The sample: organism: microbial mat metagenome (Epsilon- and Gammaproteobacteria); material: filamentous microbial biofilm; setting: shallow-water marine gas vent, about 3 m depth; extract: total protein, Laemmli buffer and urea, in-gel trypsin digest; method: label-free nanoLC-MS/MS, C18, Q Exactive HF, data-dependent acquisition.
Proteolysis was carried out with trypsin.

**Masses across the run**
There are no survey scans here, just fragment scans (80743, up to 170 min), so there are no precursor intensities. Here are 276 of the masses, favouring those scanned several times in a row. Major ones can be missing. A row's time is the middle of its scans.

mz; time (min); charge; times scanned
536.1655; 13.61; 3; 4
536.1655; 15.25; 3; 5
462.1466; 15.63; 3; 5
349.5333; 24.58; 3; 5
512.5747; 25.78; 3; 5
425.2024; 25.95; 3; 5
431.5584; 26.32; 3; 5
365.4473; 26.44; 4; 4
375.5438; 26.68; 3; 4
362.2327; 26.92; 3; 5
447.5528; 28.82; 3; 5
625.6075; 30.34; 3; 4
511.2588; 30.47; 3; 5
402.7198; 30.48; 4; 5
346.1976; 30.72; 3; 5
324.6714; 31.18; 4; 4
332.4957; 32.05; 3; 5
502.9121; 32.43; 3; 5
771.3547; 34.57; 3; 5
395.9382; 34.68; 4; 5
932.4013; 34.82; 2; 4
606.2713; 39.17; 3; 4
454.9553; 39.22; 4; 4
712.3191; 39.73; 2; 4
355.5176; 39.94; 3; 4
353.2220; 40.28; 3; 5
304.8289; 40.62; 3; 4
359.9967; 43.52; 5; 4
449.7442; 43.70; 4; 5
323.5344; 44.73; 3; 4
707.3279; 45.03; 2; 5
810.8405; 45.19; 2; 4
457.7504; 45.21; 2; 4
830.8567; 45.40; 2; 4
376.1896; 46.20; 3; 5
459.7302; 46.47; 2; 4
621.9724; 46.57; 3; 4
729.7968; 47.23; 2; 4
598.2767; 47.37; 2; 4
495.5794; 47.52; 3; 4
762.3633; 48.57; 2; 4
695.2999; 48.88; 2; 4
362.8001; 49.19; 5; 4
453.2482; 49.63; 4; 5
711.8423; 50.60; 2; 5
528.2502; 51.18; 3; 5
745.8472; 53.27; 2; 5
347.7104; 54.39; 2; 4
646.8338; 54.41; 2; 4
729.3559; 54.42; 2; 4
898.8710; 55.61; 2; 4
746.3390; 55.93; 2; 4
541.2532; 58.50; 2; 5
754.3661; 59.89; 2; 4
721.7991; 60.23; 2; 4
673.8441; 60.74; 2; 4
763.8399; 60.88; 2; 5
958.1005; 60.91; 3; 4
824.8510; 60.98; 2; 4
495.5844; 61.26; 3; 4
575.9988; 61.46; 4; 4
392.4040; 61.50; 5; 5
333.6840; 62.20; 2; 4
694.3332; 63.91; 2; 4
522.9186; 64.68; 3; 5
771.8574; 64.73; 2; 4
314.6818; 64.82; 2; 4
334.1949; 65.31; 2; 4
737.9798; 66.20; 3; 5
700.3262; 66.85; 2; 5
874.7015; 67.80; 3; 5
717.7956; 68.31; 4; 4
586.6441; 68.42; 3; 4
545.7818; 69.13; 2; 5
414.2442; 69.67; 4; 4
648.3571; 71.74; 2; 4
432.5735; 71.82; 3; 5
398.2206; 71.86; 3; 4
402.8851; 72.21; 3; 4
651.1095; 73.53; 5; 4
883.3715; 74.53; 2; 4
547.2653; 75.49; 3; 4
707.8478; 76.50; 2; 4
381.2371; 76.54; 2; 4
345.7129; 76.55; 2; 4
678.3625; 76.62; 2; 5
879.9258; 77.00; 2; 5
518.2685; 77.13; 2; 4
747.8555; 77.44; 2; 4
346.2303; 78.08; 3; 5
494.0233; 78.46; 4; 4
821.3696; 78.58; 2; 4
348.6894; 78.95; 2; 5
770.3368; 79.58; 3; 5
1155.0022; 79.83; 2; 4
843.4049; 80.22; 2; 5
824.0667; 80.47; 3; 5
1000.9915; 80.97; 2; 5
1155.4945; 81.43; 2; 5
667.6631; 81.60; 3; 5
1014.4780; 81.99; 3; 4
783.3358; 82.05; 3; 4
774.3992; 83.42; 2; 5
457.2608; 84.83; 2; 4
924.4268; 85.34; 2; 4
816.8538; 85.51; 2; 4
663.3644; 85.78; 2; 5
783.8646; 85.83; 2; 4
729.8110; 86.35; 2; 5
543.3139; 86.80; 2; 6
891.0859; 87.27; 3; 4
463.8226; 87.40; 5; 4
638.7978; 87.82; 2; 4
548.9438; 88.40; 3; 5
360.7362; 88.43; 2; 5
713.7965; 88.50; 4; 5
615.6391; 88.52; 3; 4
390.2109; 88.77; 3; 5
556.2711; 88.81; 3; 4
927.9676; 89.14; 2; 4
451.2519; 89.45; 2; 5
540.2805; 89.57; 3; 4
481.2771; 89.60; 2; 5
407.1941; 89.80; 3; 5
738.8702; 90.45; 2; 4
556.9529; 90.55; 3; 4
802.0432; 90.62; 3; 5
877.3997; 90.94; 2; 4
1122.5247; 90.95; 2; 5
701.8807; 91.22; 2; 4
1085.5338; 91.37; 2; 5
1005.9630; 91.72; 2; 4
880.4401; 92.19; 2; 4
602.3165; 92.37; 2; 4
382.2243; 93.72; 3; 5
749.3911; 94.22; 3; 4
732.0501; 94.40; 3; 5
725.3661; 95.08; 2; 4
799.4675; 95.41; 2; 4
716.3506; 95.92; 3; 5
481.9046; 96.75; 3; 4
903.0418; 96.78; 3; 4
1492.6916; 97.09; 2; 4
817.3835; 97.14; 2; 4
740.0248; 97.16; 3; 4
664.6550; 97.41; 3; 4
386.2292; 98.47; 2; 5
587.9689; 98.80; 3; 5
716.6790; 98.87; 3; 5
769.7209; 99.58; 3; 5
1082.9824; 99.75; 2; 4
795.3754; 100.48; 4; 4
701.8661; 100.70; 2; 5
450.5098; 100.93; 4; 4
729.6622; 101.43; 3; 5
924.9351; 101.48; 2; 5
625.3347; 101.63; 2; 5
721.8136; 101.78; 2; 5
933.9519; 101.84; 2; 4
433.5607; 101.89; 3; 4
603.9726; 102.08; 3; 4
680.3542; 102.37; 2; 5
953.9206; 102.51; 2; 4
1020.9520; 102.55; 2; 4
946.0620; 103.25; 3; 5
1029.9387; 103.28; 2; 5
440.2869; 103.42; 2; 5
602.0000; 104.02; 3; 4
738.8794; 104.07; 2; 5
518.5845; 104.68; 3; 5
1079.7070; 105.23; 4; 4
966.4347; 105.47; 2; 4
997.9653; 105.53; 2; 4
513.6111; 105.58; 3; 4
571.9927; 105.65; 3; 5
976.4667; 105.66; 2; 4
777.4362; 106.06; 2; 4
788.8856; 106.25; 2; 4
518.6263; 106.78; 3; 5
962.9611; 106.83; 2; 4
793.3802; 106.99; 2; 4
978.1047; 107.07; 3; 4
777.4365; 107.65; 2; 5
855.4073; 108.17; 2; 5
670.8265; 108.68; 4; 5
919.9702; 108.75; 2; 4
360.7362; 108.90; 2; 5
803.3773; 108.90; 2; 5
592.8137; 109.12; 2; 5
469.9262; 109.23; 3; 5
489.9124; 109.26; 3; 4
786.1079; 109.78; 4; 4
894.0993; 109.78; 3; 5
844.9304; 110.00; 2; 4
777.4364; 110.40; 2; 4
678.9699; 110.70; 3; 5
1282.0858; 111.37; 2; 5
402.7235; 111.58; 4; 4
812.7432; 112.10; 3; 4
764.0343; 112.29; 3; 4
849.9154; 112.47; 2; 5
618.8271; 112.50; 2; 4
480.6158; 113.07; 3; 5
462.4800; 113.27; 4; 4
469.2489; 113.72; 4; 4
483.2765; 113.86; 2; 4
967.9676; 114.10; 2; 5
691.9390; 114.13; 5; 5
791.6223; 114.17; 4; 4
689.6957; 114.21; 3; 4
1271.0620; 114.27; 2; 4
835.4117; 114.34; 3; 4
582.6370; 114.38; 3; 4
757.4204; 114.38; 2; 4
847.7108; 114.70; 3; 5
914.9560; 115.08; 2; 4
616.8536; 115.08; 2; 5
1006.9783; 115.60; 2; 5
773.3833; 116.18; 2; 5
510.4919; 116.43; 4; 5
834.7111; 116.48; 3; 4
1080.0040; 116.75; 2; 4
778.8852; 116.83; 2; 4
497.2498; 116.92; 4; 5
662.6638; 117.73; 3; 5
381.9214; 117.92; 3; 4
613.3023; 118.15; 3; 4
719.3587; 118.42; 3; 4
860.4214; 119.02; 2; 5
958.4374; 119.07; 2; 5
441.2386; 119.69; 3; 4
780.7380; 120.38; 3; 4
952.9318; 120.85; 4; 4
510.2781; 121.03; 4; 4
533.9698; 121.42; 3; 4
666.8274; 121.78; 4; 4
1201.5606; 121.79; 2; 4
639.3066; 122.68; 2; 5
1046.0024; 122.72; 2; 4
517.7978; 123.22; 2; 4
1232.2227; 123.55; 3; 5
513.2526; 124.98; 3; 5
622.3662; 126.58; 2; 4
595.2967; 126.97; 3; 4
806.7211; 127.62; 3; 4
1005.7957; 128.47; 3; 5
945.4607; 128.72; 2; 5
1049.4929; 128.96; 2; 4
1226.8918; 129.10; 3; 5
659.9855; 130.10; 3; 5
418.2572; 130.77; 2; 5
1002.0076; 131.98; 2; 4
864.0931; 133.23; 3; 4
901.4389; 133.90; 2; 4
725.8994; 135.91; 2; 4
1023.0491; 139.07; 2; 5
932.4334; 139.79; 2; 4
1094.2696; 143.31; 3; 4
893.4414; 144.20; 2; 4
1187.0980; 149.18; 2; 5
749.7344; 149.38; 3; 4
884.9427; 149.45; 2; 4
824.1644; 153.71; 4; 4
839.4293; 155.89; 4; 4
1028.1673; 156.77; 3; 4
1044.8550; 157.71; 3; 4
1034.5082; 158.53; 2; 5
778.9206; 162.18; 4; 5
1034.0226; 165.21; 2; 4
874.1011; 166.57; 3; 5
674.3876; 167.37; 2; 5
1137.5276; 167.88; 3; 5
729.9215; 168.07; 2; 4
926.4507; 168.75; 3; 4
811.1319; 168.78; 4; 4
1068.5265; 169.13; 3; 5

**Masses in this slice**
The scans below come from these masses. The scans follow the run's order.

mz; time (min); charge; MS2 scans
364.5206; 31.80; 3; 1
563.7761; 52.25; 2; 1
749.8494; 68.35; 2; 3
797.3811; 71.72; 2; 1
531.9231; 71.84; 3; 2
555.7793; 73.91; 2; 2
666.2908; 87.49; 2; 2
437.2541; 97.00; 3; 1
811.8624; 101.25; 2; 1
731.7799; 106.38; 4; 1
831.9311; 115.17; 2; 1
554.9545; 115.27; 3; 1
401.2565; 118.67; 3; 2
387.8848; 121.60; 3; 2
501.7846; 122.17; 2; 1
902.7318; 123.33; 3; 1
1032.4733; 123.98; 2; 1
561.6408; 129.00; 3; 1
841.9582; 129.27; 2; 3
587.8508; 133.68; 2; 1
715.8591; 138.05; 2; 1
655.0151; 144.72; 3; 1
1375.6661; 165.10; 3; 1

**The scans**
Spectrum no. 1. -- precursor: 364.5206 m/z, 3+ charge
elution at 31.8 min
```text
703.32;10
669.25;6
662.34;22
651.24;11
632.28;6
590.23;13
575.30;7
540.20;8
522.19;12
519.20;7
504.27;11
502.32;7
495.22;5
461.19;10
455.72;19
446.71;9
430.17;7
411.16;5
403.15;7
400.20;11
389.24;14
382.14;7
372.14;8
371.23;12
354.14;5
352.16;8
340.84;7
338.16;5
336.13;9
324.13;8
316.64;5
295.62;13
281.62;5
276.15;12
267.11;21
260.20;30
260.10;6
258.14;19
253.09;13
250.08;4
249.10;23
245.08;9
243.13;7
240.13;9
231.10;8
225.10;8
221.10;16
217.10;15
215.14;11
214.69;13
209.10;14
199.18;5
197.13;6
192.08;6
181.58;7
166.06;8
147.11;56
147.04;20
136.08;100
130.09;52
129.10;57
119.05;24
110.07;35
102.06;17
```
Peptide: AHDHQ(+0.98)LIEK
How sure: 0.99
Alternative assignments: -
Labelled peaks: 102.06 (E immonium), 110.07 (H immonium), 129.10 (y1-H2O), 130.09 (y1-NH3), 147.11 (y1), 209.10 (b2), 231.10 (b4^2), 258.14 (y2-H2O), 276.15 (y2), 295.62 (b5^2), 324.13 (b3), 340.84 (y8^3), 352.16 (b6^2), 371.23 (y3-H2O), 382.14 (int. DHQ(+0.98)), 389.24 (y3), 461.19 (b4), 495.22 (int. DHQ(+0.98)L), 502.32 (y4), 519.20 (int. HDHQ(+0.98)), 590.23 (b5), 703.32 (b6)

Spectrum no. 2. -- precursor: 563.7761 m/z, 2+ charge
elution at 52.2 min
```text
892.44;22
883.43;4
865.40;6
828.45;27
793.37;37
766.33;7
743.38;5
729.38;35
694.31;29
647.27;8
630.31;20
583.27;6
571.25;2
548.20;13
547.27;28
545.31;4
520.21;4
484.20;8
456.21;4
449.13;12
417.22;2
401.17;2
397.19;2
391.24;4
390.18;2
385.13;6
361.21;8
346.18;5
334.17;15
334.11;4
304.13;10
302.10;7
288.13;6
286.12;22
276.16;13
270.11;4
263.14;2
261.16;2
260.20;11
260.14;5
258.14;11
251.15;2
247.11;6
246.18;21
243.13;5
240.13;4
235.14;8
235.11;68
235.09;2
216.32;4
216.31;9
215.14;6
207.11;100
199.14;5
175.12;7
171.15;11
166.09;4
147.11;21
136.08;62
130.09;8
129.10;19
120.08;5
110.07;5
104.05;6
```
Peptide: AYVVM(+15.99)GEDVK
How sure: 0.99
Alternative assignments: -
Labelled peaks: 104.05 (M immonium), 129.10 (y1-H2O), 130.09 (y1-NH3), 136.08 (Y immonium), 147.11 (y1), 171.15 (int. VV-CO), 199.14 (int. VV), 207.11 (a2), 235.11 (b2), 235.14 (int. YV-CO), 246.18 (y2), 247.11 (int. VM(+15.99)), 263.14 (int. YV), 302.10 (int. GED), 304.13 (int. VM(+15.99)G), 334.11 (int. M(+15.99)GE), 334.17 (b3), 346.18 (int. VVM(+15.99)), 361.21 (y3), 397.19 (y7^2), 401.17 (int. GEDV), 449.13 (int. M(+15.99)GED), 547.27 (y5), 630.31 (y6-CH4SO), 694.31 (y6), 729.38 (y7-CH4SO), 793.37 (y7), 828.45 (y8-CH4SO), 892.44 (y8)

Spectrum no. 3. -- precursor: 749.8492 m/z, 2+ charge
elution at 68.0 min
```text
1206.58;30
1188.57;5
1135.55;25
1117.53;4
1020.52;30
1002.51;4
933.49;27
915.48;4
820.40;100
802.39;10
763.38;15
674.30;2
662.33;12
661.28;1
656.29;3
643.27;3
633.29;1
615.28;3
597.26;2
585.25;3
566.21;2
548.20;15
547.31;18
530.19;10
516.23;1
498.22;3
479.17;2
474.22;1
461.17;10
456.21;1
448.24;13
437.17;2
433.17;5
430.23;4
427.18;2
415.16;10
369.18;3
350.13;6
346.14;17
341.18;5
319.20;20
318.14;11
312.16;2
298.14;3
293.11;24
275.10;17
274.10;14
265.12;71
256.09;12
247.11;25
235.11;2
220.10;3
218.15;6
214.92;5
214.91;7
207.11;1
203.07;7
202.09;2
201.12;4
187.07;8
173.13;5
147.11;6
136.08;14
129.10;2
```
Peptide: EYADSLGTDVE(+14.02)SAK
How sure: 0.40
Alternative assignments: -
Labelled peaks: 129.10 (y1-H2O), 136.08 (Y immonium), 147.11 (y1), 187.07 (int. AD), 201.12 (y2-NH3), 203.07 (int. DS), 207.11 (int. YA-CO), 218.15 (y2), 235.11 (int. YA), 256.09 (int. ADS-H2O), 265.12 (a2), 274.10 (int. ADS), 275.10 (b2-H2O), 293.11 (b2), 346.14 (b3-H2O), 350.13 (int. YAD), 430.23 (y4-H2O), 437.17 (int. YADS), 448.24 (y4), 461.17 (b4-H2O), 479.17 (b4), 547.31 (y5), 548.20 (b5-H2O), 566.21 (b5), 661.28 (b6-H2O), 662.33 (y6), 763.38 (y7), 802.39 (y8-H2O), 820.40 (y8), 915.48 (y9-H2O), 933.49 (y9), 1002.51 (y10-H2O), 1020.52 (y10), 1117.53 (y11-H2O), 1135.55 (y11), 1188.57 (y12-H2O), 1206.58 (y12)

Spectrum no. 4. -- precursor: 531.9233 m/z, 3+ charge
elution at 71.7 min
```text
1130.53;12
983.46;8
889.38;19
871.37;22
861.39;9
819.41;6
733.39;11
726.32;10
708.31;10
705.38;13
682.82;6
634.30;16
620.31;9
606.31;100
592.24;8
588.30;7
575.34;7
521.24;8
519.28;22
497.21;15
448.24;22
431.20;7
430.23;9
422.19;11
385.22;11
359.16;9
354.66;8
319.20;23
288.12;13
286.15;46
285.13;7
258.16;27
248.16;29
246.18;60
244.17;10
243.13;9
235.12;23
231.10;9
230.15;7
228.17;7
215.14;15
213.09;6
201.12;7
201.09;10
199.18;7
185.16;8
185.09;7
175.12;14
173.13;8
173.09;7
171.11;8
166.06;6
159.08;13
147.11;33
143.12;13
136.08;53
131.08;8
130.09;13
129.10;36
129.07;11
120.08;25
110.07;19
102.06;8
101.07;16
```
Peptide: GATPHFDYVSAEATK
How sure: 0.99
Alternative assignments: -
Labelled peaks: 101.07 (a2), 102.06 (E immonium), 110.07 (H immonium), 120.08 (F immonium), 129.07 (b2), 129.10 (y1-H2O), 130.09 (y1-NH3), 131.08 (int. SA-CO), 136.08 (Y immonium), 147.11 (y1), 159.08 (int. SA), 173.09 (int. AT), 201.09 (int. AE), 230.15 (y2-H2O), 235.12 (int. PH), 248.16 (y2), 285.13 (int. HF), 288.12 (int. SAE), 319.20 (y3), 354.66 (b7-H2O^2), 359.16 (int. SAEA), 430.23 (y4-H2O), 448.24 (y4), 497.21 (int. PHFD), 519.28 (y5), 588.30 (y6-H2O), 606.31 (y6), 634.30 (y11^2), 682.82 (y12^2), 705.38 (y7), 708.31 (b7-H2O), 726.32 (b7), 861.39 (a8), 871.37 (b8-H2O), 889.38 (b8), 983.46 (y9), 1130.53 (y10)

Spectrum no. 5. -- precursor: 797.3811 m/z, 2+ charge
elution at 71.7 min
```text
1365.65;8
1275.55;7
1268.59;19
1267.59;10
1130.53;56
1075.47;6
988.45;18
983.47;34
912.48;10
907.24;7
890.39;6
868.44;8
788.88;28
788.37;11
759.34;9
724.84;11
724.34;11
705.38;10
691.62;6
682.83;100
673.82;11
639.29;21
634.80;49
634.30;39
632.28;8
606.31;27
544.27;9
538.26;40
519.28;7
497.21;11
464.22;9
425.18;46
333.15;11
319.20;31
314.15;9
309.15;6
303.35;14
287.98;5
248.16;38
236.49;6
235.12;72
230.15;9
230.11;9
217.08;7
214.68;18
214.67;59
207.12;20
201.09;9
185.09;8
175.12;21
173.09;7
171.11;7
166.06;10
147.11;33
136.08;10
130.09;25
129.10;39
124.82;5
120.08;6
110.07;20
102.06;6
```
The same neutral mass as scan 4, at another charge and at about the same time. Recurring here: that scan's y3, y5, y6, y7, y9, y10, y11^2 and y12^2.
Peptide: GATPHFDYVSAEATK
How sure: 0.99
Alternative assignments: -
Labelled peaks: 102.06 (E immonium), 110.07 (H immonium), 120.08 (F immonium), 129.10 (y1-H2O), 130.09 (y1-NH3), 136.08 (Y immonium), 147.11 (y1), 173.09 (int. AT), 201.09 (int. AE), 207.12 (int. PH-CO), 230.11 (b3), 230.15 (y2-H2O), 235.12 (int. PH), 248.16 (y2), 309.15 (b4-H2O), 319.20 (y3), 464.22 (b5), 497.21 (int. PHFD), 519.28 (y5), 606.31 (y6), 634.30 (y11^2), 634.80 (y11^2 iso1), 673.82 (y12-H2O^2), 682.83 (y12^2), 705.38 (y7), 759.34 (int. PHFDYV), 788.37 (precursor-H2O^2), 868.44 (y8), 983.47 (y9), 988.45 (b9), 1075.47 (b10), 1130.53 (y10), 1267.59 (y11), 1275.55 (b12)

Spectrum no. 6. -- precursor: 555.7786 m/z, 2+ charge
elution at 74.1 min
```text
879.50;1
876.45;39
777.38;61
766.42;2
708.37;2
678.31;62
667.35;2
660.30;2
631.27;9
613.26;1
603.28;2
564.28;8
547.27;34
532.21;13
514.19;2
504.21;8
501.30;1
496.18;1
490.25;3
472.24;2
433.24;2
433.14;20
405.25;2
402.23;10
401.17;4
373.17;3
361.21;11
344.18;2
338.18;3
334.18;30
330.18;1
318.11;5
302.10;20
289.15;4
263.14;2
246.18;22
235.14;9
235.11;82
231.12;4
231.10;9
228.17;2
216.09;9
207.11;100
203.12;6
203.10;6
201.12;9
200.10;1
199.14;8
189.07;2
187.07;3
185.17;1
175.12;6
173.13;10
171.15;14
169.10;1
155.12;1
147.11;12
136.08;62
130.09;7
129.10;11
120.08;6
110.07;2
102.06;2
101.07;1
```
Against scan 2, the neutral mass is about 16.00 Da lighter. Recurring here: that scan's b2, b3, y1, y2, y3 and y5. Moved by the same mass: scan 2's y6 to 678.31, y7 to 777.38, y8 to 876.45.
Peptide: AYVVMGEDVK
How sure: 0.99
Alternative assignments: -
Labelled peaks: 102.06 (E immonium), 129.10 (y1-H2O), 130.09 (y1-NH3), 136.08 (Y immonium), 147.11 (y1), 171.15 (int. VV-CO), 187.07 (int. GE), 189.07 (int. MG), 199.14 (int. VV), 203.12 (int. VM-CO), 207.11 (a2), 228.17 (y2-H2O), 231.12 (int. VM), 235.11 (b2), 235.14 (int. YV-CO), 246.18 (y2), 263.14 (int. YV), 302.10 (int. GED), 318.11 (int. MGE), 330.18 (int. VVM), 334.18 (b3), 344.18 (y3-NH3), 361.21 (y3), 401.17 (int. GEDV), 405.25 (a4), 433.14 (int. MGED), 433.24 (b4), 472.24 (y4-H2O), 490.25 (y4), 547.27 (y5), 564.28 (b5), 660.30 (y6-H2O), 678.31 (y6), 777.38 (y7), 876.45 (y8)

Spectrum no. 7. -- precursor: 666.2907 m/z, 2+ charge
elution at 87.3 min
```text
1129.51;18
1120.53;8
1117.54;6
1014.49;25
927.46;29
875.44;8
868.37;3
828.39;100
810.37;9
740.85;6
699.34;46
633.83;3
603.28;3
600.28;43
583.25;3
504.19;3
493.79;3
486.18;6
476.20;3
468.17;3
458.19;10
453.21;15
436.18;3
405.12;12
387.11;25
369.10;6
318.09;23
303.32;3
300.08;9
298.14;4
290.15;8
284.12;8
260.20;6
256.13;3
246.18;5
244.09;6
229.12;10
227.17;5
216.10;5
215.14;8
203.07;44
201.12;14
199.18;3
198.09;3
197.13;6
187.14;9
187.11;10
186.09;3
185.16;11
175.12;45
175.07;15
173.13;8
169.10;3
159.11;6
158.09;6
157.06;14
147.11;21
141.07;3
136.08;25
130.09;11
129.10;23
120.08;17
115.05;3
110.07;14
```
Peptide: SDDSVEVFYDR
How sure: 0.99
Alternative assignments: -
Labelled peaks: 120.08 (F immonium), 136.08 (Y immonium), 158.09 (y1-NH3), 159.11 (int. SV-CO), 169.10 (int. SV-H2O), 175.07 (a2), 175.12 (y1), 187.11 (int. SV), 201.12 (int. VE-CO), 203.07 (b2), 229.12 (int. VE), 290.15 (y2), 300.08 (b3-H2O), 318.09 (b3), 387.11 (b4-H2O), 405.12 (b4), 436.18 (y3-NH3), 453.21 (y3), 476.20 (a5), 486.18 (b5-H2O), 504.19 (b5), 583.25 (y4-NH3), 600.28 (y4), 699.34 (y5), 828.39 (y6), 927.46 (y7), 1014.49 (y8), 1129.51 (y9)

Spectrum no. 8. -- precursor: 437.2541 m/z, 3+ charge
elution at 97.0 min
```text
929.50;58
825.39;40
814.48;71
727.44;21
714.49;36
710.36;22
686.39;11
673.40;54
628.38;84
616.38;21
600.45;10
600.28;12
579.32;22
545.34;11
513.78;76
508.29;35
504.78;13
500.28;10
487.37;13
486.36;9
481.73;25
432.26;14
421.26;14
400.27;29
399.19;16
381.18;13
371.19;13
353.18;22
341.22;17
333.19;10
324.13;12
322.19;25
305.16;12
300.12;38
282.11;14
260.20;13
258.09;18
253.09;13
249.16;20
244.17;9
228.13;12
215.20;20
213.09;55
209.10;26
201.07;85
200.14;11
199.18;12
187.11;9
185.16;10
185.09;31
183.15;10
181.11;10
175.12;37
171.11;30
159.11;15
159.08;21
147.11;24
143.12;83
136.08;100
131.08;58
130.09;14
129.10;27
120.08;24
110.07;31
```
Peptide: GLIPDSVIDRPK
How sure: 0.99
Alternative assignments: -
Labelled peaks: 129.10 (y1-H2O), 130.09 (y1-NH3), 143.12 (a2), 147.11 (y1), 171.11 (b2), 244.17 (y2), 282.11 (int. PDS-H2O), 300.12 (int. PDS), 399.19 (int. PDSV), 400.27 (y3), 504.78 (y9-H2O^2), 513.78 (y9^2), 628.38 (y5), 727.44 (y6), 814.48 (y7), 929.50 (y8)

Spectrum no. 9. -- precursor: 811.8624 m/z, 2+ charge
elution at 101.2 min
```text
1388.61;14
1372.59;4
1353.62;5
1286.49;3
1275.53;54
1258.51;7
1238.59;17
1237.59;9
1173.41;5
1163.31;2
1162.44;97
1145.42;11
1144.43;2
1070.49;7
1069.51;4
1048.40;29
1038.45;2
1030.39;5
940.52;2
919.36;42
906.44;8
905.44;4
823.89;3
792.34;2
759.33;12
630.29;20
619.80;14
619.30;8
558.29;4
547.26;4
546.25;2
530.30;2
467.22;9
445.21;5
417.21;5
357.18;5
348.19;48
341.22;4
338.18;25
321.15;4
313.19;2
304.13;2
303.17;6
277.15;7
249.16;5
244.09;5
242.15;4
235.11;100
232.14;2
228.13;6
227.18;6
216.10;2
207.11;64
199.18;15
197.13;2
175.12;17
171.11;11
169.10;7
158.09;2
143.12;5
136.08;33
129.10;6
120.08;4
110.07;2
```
Peptide: AYLLNEC(+57.02)EYEYR
How sure: 0.99
Alternative assignments: -
Labelled peaks: 136.08 (Y immonium), 158.09 (y1-NH3), 175.12 (y1), 199.18 (int. LL-CO), 207.11 (a2), 216.10 (int. NE-CO), 227.18 (int. LL), 228.13 (int. LN), 235.11 (b2), 244.09 (int. NE), 249.16 (int. YL-CO), 277.15 (int. YL), 321.15 (y2-NH3), 338.18 (y2), 341.22 (int. LLN), 348.19 (b3), 357.18 (int. LNE), 467.22 (y3), 558.29 (b5-NH3), 630.29 (y4), 759.33 (y5), 919.36 (y6), 1030.39 (y7-H2O), 1048.40 (y7), 1144.43 (y8-H2O), 1145.42 (y8-NH3), 1162.44 (y8), 1258.51 (y9-NH3), 1275.53 (y9), 1388.61 (y10)

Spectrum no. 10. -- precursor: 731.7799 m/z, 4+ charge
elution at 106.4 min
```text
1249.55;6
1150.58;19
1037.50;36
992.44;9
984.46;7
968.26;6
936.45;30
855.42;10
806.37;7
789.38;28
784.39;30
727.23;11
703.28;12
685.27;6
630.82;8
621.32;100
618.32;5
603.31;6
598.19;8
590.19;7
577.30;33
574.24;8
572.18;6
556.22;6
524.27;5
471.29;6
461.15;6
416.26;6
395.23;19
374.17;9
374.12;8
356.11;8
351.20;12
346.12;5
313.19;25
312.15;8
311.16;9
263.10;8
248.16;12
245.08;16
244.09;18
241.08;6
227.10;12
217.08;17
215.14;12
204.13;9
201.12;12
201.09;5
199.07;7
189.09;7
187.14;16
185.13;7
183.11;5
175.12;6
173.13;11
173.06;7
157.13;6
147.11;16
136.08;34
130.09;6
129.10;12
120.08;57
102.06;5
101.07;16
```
Peptide: not identified

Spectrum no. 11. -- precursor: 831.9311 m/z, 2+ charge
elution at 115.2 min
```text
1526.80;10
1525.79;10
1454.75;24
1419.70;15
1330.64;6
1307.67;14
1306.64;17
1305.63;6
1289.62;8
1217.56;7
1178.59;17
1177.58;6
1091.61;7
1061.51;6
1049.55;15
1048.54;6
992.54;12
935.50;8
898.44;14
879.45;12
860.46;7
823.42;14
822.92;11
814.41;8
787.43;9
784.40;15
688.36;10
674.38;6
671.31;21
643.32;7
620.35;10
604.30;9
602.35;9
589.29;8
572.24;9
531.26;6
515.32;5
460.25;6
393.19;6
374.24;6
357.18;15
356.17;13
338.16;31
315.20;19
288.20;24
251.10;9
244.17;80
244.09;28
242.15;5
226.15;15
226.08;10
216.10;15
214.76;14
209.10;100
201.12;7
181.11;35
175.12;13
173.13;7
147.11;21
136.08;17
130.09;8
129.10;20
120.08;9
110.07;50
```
Peptide: HAFSEVINYSSLAPK
How sure: 0.99
Alternative assignments: -
Labelled peaks: 110.07 (H immonium), 120.08 (F immonium), 129.10 (y1-H2O), 130.09 (y1-NH3), 136.08 (Y immonium), 147.11 (y1), 173.13 (int. SL-CO), 181.11 (a2), 201.12 (int. SL), 209.10 (b2), 226.15 (y2-H2O), 244.17 (y2), 251.10 (int. YS), 315.20 (y3), 338.16 (b3-H2O), 356.17 (b3), 515.32 (y5), 531.26 (b9^2), 572.24 (b5), 602.35 (y6), 643.32 (a6), 671.31 (b6), 784.40 (b7), 822.92 (precursor-H2O^2), 823.42 (precursor-NH3^2), 879.45 (y8), 898.44 (b8), 992.54 (y9), 1061.51 (b9), 1091.61 (y10), 1217.56 (b11-H2O), 1307.67 (y12), 1330.64 (b12-H2O), 1419.70 (b13), 1454.75 (y13), 1525.79 (y14), 1526.80 (y14 iso1)

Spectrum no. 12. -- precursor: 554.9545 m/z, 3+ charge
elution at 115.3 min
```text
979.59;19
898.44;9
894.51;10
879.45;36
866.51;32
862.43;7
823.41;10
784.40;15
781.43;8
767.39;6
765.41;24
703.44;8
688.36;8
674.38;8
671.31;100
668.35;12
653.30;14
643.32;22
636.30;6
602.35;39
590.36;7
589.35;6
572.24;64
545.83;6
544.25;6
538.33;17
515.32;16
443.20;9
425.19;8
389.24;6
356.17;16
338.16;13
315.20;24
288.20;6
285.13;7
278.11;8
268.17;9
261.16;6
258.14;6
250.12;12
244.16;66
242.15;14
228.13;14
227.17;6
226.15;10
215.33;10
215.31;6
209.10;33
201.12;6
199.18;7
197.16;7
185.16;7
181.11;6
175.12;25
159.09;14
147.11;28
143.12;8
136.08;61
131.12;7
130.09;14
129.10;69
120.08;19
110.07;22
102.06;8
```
Same neutral mass as scan 11, in a different charge state and at about the same time. The peaks in common include scan 11's b7, b8, y1, y2, y3, y5, y6 and y8.
Peptide: HAFSEVINYSSLAPK
How sure: 0.99
Alternative assignments: -
Labelled peaks: 102.06 (E immonium), 110.07 (H immonium), 120.08 (F immonium), 129.10 (y1-H2O), 130.09 (y1-NH3), 136.08 (Y immonium), 147.11 (y1), 181.11 (a2), 201.12 (int. SL), 209.10 (b2), 226.15 (y2-H2O), 228.13 (int. IN), 244.16 (y2), 250.12 (int. NY-CO), 278.11 (int. NY), 315.20 (y3), 338.16 (b3-H2O), 356.17 (b3), 425.19 (b4-H2O), 443.20 (b4), 515.32 (y5), 544.25 (a5), 572.24 (b5), 602.35 (y6), 643.32 (a6), 653.30 (b6-H2O), 671.31 (b6), 765.41 (y7), 784.40 (b7), 862.43 (y8-NH3), 879.45 (y8), 898.44 (b8)

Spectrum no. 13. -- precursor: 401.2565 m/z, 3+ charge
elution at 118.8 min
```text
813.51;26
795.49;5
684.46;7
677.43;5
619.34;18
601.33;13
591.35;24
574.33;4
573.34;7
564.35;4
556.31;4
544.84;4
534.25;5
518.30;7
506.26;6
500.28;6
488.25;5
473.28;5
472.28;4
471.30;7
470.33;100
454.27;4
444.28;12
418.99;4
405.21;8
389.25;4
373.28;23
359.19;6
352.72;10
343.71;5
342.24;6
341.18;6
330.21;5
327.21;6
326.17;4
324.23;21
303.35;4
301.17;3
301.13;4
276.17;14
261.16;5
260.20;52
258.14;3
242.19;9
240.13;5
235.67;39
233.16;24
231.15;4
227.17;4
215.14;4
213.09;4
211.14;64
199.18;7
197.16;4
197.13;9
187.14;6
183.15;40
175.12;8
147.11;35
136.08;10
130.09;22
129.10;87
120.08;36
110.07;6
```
Peptide: IFKETIPLLK
How sure: 0.99
Alternative assignments: -
Labelled peaks: 120.08 (F immonium), 129.10 (y1-H2O), 130.09 (y1-NH3), 147.11 (y1), 183.15 (int. IP-CO), 187.14 (y3^2), 197.13 (int. TI-H2O), 199.18 (int. LL-CO), 211.14 (int. IP), 215.14 (int. TI), 227.17 (int. LL), 233.16 (a2), 235.67 (y4^2), 240.13 (int. KE-H2O), 242.19 (y2-H2O), 258.14 (int. KE), 260.20 (y2), 261.16 (b2), 276.17 (int. FK), 301.17 (b5-H2O^2), 324.23 (int. IPL), 341.18 (int. KET-H2O), 359.19 (int. KET), 373.28 (y3), 389.25 (b3), 405.21 (int. FKE), 470.33 (y4), 471.30 (y8^2), 472.28 (int. KETI), 500.28 (b4-H2O), 506.26 (int. FKET), 518.30 (b4), 544.84 (y9^2), 591.35 (a5), 601.33 (b5-H2O), 619.34 (b5), 684.46 (y6), 795.49 (y7-H2O), 813.51 (y7)

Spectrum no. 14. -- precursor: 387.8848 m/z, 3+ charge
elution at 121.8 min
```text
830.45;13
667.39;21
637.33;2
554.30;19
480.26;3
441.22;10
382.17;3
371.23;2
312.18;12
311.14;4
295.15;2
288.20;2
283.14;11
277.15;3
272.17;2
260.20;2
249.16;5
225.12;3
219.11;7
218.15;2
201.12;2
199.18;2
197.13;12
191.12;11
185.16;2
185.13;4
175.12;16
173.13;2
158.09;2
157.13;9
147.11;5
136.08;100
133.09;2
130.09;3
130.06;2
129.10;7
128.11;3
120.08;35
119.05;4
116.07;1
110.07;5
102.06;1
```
Peptide: IAFYLLEHR
How sure: 0.99
Alternative assignments: -
Labelled peaks: 102.06 (E immonium), 110.07 (H immonium), 120.08 (F immonium), 136.08 (Y immonium), 157.13 (a2), 158.09 (y1-NH3), 175.12 (y1), 185.13 (b2), 191.12 (int. AF-CO), 219.11 (int. AF), 249.16 (int. YL-CO), 277.15 (int. YL), 283.14 (int. FY-CO), 295.15 (y2-NH3), 311.14 (int. FY), 312.18 (y2), 382.17 (int. AFY), 441.22 (y3), 480.26 (y7-H2O^2), 554.30 (y4), 667.39 (y5), 830.45 (y6)

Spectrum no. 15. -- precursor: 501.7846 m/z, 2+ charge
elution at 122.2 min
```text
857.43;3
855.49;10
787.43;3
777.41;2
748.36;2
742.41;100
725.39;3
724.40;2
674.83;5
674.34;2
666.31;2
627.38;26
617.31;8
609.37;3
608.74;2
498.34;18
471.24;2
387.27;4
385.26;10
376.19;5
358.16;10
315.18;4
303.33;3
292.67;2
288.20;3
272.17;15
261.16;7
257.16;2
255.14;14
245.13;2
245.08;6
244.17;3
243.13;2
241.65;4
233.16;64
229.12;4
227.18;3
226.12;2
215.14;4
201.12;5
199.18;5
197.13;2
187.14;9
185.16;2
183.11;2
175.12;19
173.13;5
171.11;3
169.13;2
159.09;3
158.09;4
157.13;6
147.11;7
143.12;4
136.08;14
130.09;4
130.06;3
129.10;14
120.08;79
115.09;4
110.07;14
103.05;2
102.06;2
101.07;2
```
Peptide: FIDELLPR
How sure: 0.90
Alternative assignments: -
Labelled peaks: 102.06 (E immonium), 120.08 (F immonium), 158.09 (y1-NH3), 175.12 (y1), 199.18 (int. LL-CO), 201.12 (int. ID-CO), 215.14 (int. EL-CO), 227.18 (int. LL), 229.12 (int. ID), 233.16 (a2), 243.13 (int. EL), 245.08 (int. DE), 255.14 (y2-NH3), 261.16 (b2), 272.17 (y2), 358.16 (int. IDE), 376.19 (b3), 385.26 (y3), 471.24 (int. IDEL), 498.34 (y4), 609.37 (y5-H2O), 627.38 (y5), 724.40 (y6-H2O), 725.39 (y6-NH3), 742.41 (y6), 855.49 (y7)

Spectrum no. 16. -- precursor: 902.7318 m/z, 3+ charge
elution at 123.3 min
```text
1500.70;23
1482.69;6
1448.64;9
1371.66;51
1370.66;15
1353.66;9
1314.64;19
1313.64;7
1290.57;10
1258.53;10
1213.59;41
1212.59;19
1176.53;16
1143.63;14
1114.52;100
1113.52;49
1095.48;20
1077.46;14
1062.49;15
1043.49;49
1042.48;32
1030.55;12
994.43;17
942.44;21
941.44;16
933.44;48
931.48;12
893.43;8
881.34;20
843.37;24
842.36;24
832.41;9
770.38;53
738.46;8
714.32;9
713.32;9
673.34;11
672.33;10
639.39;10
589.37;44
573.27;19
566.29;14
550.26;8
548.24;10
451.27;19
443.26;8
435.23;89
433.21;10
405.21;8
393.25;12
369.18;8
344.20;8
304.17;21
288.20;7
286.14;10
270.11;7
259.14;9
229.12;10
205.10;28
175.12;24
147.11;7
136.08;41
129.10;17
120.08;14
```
Peptide: KAQYDC(+57.02)DITYGTNNEYGFDYLR
How sure: 0.99
Alternative assignments: -
Labelled peaks: 120.08 (F immonium), 136.08 (Y immonium), 175.12 (y1), 288.20 (y2), 451.27 (y3), 548.24 (b9^2), 566.29 (y4), 770.38 (y6), 881.34 (b7), 933.44 (y7), 994.43 (b8), 1062.49 (y8), 1077.46 (b9-H2O), 1095.48 (b9), 1176.53 (y9), 1258.53 (b10), 1290.57 (y10), 1448.64 (y12)
Likely co-fragmented peptide: FGVEGTVATVEYDPYR (2+), giving 205.10 (b2), 304.17 (b3), 433.21 (b4), 435.23 (y3), 550.26 (y4), 713.32 (y5), 842.36 (y6), 941.44 (y7), 1042.48 (y8), 1113.52 (y9), 1212.59 (y10), 1313.64 (y11), 1370.66 (y12)

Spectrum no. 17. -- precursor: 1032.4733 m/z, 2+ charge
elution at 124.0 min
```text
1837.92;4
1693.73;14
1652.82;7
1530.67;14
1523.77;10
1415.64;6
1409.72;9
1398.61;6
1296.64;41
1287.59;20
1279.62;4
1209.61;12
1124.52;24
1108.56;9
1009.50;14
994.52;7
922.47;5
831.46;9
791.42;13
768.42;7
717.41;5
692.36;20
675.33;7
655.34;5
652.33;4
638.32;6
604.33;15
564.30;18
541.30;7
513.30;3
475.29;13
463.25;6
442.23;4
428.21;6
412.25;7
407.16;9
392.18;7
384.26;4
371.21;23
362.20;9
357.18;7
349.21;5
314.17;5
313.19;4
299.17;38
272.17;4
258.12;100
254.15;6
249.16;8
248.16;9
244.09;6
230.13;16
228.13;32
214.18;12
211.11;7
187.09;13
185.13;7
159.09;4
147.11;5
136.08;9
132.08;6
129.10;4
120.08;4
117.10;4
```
Peptide: AWIYDQYDSMVQTNTTK
How sure: 0.99
Alternative assignments: -
Labelled peaks: 129.10 (y1-H2O), 136.08 (Y immonium), 147.11 (y1), 159.09 (W immonium), 228.13 (int. VQ), 230.13 (a2), 244.09 (int. DQ), 248.16 (y2), 258.12 (b2), 349.21 (y3), 371.21 (b3), 392.18 (int. IYD), 407.16 (int. YDQ), 463.25 (y4), 564.30 (y5), 675.33 (y6-NH3), 692.36 (y6), 791.42 (y7), 922.47 (y8), 1009.50 (y9), 1124.52 (y10), 1287.59 (y11), 1398.61 (y12-NH3), 1415.64 (y12), 1530.67 (y13), 1693.73 (y14)

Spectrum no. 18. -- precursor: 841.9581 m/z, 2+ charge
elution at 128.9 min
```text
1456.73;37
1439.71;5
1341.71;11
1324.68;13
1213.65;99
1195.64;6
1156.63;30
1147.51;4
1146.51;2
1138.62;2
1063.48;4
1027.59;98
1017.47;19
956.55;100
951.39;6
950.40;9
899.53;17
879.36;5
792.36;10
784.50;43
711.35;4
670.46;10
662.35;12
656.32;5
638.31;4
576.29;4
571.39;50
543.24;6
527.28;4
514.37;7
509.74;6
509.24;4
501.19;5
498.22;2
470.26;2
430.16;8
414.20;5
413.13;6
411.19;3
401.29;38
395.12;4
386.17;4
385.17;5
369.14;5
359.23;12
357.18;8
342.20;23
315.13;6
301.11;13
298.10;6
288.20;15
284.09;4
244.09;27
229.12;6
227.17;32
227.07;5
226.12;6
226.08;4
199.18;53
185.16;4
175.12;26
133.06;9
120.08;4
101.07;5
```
Peptide: LLDQGEAGDNVGILLR
How sure: 0.75
Alternative assignments: LLDQGEAGDNVGLLLR, probability 0.25
Mass alone cannot separate the I and L versions.
Labelled peaks, taking the likeliest candidate: 101.07 (Q immonium), 175.12 (y1), 199.18 (a2), 227.17 (b2), 229.12 (int. LD), 244.09 (int. DQ), 288.20 (y2), 301.11 (int. DQG), 315.13 (int. QGE), 342.20 (b3), 357.18 (int. LDQ), 386.17 (int. QGEA), 401.29 (y3), 414.20 (int. LDQG), 430.16 (int. DQGE), 470.26 (b4), 514.37 (y4), 527.28 (b5), 571.39 (y5), 638.31 (b6-H2O), 656.32 (b6), 662.35 (y13-H2O^2), 670.46 (y6), 784.50 (y7), 899.53 (y8), 956.55 (y9), 1027.59 (y10), 1138.62 (y11-H2O), 1156.63 (y11), 1195.64 (y12-H2O), 1213.65 (y12), 1324.68 (y13-NH3), 1341.71 (y13), 1439.71 (y14-NH3), 1456.73 (y14)

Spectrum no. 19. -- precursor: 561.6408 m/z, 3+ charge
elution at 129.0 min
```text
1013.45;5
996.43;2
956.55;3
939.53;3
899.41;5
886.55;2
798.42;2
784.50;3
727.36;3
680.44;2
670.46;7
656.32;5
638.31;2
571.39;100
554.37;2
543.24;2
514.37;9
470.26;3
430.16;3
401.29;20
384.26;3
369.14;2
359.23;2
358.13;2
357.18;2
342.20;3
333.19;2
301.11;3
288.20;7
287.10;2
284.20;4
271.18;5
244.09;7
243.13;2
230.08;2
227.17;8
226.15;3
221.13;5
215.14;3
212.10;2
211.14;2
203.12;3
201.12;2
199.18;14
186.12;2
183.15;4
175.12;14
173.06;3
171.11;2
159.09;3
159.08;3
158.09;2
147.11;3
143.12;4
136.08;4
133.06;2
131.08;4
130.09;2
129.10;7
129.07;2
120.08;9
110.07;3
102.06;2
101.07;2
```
Peptide: LLDQGEAGDNVGILLR
How sure: 0.70
Alternative assignments: LLDQGEAGDNVGLLLR, probability 0.25
Mass alone cannot separate the I and L versions.
Labelled peaks, taking the likeliest candidate: 101.07 (Q immonium), 102.06 (E immonium), 129.07 (int. AG), 143.12 (int. GI-CO), 158.09 (y1-NH3), 171.11 (int. GI), 173.06 (int. GD), 175.12 (y1), 199.18 (a2), 227.17 (b2), 230.08 (int. DN), 244.09 (int. DQ), 271.18 (y2-NH3), 284.20 (int. GIL), 287.10 (int. GDN), 288.20 (y2), 301.11 (int. DQG), 342.20 (b3), 357.18 (int. LDQ), 358.13 (int. AGDN), 384.26 (y3-NH3), 401.29 (y3), 430.16 (int. DQGE), 470.26 (b4), 514.37 (y4), 554.37 (y5-NH3), 571.39 (y5), 638.31 (b6-H2O), 656.32 (b6), 670.46 (y6), 727.36 (b7), 784.50 (y7), 899.41 (b9), 939.53 (y9-NH3), 956.55 (y9), 996.43 (b10-NH3), 1013.45 (b10)

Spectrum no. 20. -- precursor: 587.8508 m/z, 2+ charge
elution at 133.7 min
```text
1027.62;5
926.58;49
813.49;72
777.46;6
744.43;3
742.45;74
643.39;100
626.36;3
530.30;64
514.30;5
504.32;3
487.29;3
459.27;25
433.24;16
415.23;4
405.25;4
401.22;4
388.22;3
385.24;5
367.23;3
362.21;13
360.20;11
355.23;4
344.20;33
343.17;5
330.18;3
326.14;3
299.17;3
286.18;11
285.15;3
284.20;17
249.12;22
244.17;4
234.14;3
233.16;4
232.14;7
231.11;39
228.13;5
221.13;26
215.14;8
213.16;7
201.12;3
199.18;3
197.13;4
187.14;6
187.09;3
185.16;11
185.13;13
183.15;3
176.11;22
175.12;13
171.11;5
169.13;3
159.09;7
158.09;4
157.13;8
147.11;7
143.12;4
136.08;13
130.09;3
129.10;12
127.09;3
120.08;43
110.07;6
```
Peptide: FTLAVLAVQGR
How sure: 0.99
Alternative assignments: -
Labelled peaks: 120.08 (F immonium), 143.12 (int. AV-CO), 157.13 (int. LA-CO), 158.09 (y1-NH3), 171.11 (int. AV), 175.12 (y1), 185.13 (int. LA), 185.16 (int. VL-CO), 187.14 (int. TL-CO), 197.13 (int. TL-H2O), 213.16 (int. VL), 215.14 (int. TL), 221.13 (a2), 228.13 (int. VQ), 231.11 (b2-H2O), 232.14 (y2), 249.12 (b2), 284.20 (int. LAV), 285.15 (int. VQG), 286.18 (int. TLA), 299.17 (int. AVQ), 343.17 (y3-NH3), 344.20 (b3-H2O), 355.23 (int. AVLA), 360.20 (y3), 362.21 (b3), 385.24 (int. TLAV), 405.25 (a4), 415.23 (b4-H2O), 433.24 (b4), 459.27 (y4), 514.30 (b5-H2O), 530.30 (y5), 626.36 (y6-NH3), 643.39 (y6), 742.45 (y7), 813.49 (y8), 926.58 (y9), 1027.62 (y10)

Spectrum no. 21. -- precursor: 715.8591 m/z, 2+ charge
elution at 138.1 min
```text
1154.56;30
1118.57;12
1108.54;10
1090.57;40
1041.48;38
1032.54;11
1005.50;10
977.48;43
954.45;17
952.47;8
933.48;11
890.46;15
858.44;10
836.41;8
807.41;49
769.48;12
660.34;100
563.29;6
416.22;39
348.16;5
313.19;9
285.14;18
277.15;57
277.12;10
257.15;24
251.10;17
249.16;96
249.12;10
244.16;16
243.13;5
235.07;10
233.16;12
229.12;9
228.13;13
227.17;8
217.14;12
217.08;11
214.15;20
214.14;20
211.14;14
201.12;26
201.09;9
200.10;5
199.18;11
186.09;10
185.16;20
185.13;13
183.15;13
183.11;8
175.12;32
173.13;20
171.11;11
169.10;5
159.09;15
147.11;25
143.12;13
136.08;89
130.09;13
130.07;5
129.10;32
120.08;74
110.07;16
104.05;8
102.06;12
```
Peptide: YILSM(+15.99)FPFPSGR
How sure: 0.99
Alternative assignments: -
Labelled peaks: 104.05 (M immonium), 120.08 (F immonium), 136.08 (Y immonium), 173.13 (int. LS-CO), 175.12 (y1), 183.11 (int. LS-H2O), 199.18 (int. IL-CO), 201.12 (int. LS), 227.17 (int. IL), 235.07 (int. SM(+15.99)), 249.16 (a2), 277.15 (b2), 348.16 (int. LSM(+15.99)), 416.22 (y4), 563.29 (y5), 660.34 (y6), 807.41 (y7), 954.45 (y8), 977.48 (y9-CH4SO), 1041.48 (y9), 1090.57 (y10-CH4SO), 1154.56 (y10)

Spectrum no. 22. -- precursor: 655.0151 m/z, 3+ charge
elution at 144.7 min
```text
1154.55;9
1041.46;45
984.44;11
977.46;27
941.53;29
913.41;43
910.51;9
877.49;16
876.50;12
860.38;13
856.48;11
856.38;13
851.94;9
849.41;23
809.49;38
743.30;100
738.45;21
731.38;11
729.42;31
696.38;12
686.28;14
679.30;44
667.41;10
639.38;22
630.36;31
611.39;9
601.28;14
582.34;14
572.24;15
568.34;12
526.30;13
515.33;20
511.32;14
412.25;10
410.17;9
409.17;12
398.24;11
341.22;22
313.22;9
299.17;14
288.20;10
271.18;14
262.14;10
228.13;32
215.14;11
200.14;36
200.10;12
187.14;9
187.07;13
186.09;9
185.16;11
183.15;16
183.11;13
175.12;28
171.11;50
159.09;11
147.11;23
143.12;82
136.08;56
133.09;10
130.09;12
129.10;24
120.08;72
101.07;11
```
Peptide: ANIVVLGAGTGGMPAAYELR with an M+3 precursor
How sure: 0.60
Alternative assignments: -
Labelled peaks: 136.08 (Y immonium), 175.12 (y1), 186.09 (b2), 271.18 (a3), 288.20 (y2), 299.17 (b3), 398.24 (b4), 667.41 (b7), 738.45 (b8)

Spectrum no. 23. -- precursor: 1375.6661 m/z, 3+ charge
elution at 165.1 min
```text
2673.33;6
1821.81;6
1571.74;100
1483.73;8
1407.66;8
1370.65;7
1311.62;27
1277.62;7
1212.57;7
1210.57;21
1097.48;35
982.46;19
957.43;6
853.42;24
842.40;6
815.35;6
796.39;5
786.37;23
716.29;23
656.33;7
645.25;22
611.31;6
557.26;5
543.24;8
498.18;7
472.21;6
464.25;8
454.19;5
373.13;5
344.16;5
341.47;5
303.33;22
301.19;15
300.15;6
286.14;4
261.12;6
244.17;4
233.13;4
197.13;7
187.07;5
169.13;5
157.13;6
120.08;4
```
Peptide: AIGEDAVWDLATQGLKDALDENNLPYTIDEGGGAFYGPK with an M+1 precursor
How sure: 0.80
Alternative assignments: -
Labelled peaks: 120.08 (F immonium), 157.13 (a2), 187.07 (int. GE), 233.13 (int. PY-CO), 244.17 (y2), 261.12 (int. PY), 286.14 (int. DAV), 300.15 (int. IGE), 301.19 (y3), 373.13 (int. GEDA), 464.25 (y4), 557.26 (b6), 611.31 (y5), 656.33 (b7), 786.37 (y15^2), 796.39 (y8), 842.40 (b8), 853.42 (y9), 957.43 (b9), 982.46 (y10), 1097.48 (y11), 1210.57 (y12), 1311.62 (y13), 1370.65 (b13), 1571.74 (y15)

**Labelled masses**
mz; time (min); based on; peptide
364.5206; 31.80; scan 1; AHDHQ(+0.98)LIEK
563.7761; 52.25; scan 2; AYVVM(+15.99)GEDVK
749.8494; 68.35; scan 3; EYADSLGTDVE(+14.02)SAK (only a guess)
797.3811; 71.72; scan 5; GATPHFDYVSAEATK
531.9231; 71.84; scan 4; GATPHFDYVSAEATK
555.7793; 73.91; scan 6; AYVVMGEDVK
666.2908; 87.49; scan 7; SDDSVEVFYDR
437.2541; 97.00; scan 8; GLIPDSVIDRPK
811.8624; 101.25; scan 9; AYLLNEC(+57.02)EYEYR
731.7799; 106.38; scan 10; not assigned
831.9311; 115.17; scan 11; HAFSEVINYSSLAPK
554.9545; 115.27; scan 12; HAFSEVINYSSLAPK
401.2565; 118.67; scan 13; IFKETIPLLK
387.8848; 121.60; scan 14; IAFYLLEHR
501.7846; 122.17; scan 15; FIDELLPR
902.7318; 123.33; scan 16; KAQYDC(+57.02)DITYGTNNEYGFDYLR
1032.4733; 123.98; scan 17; AWIYDQYDSMVQTNTTK
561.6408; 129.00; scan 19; LLDQGEAGDNVGILLR (I or L uncertain)
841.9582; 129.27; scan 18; LLDQGEAGDNVGILLR (I or L uncertain)
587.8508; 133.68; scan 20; FTLAVLAVQGR
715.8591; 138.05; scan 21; YILSM(+15.99)FPFPSGR
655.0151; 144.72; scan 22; ANIVVLGAGTGGMPAAYELR with an M+3 precursor (uncertain)
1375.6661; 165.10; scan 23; AIGEDAVWDLATQGLKDALDENNLPYTIDEGGGAFYGPK with an M+1 precursor (uncertain)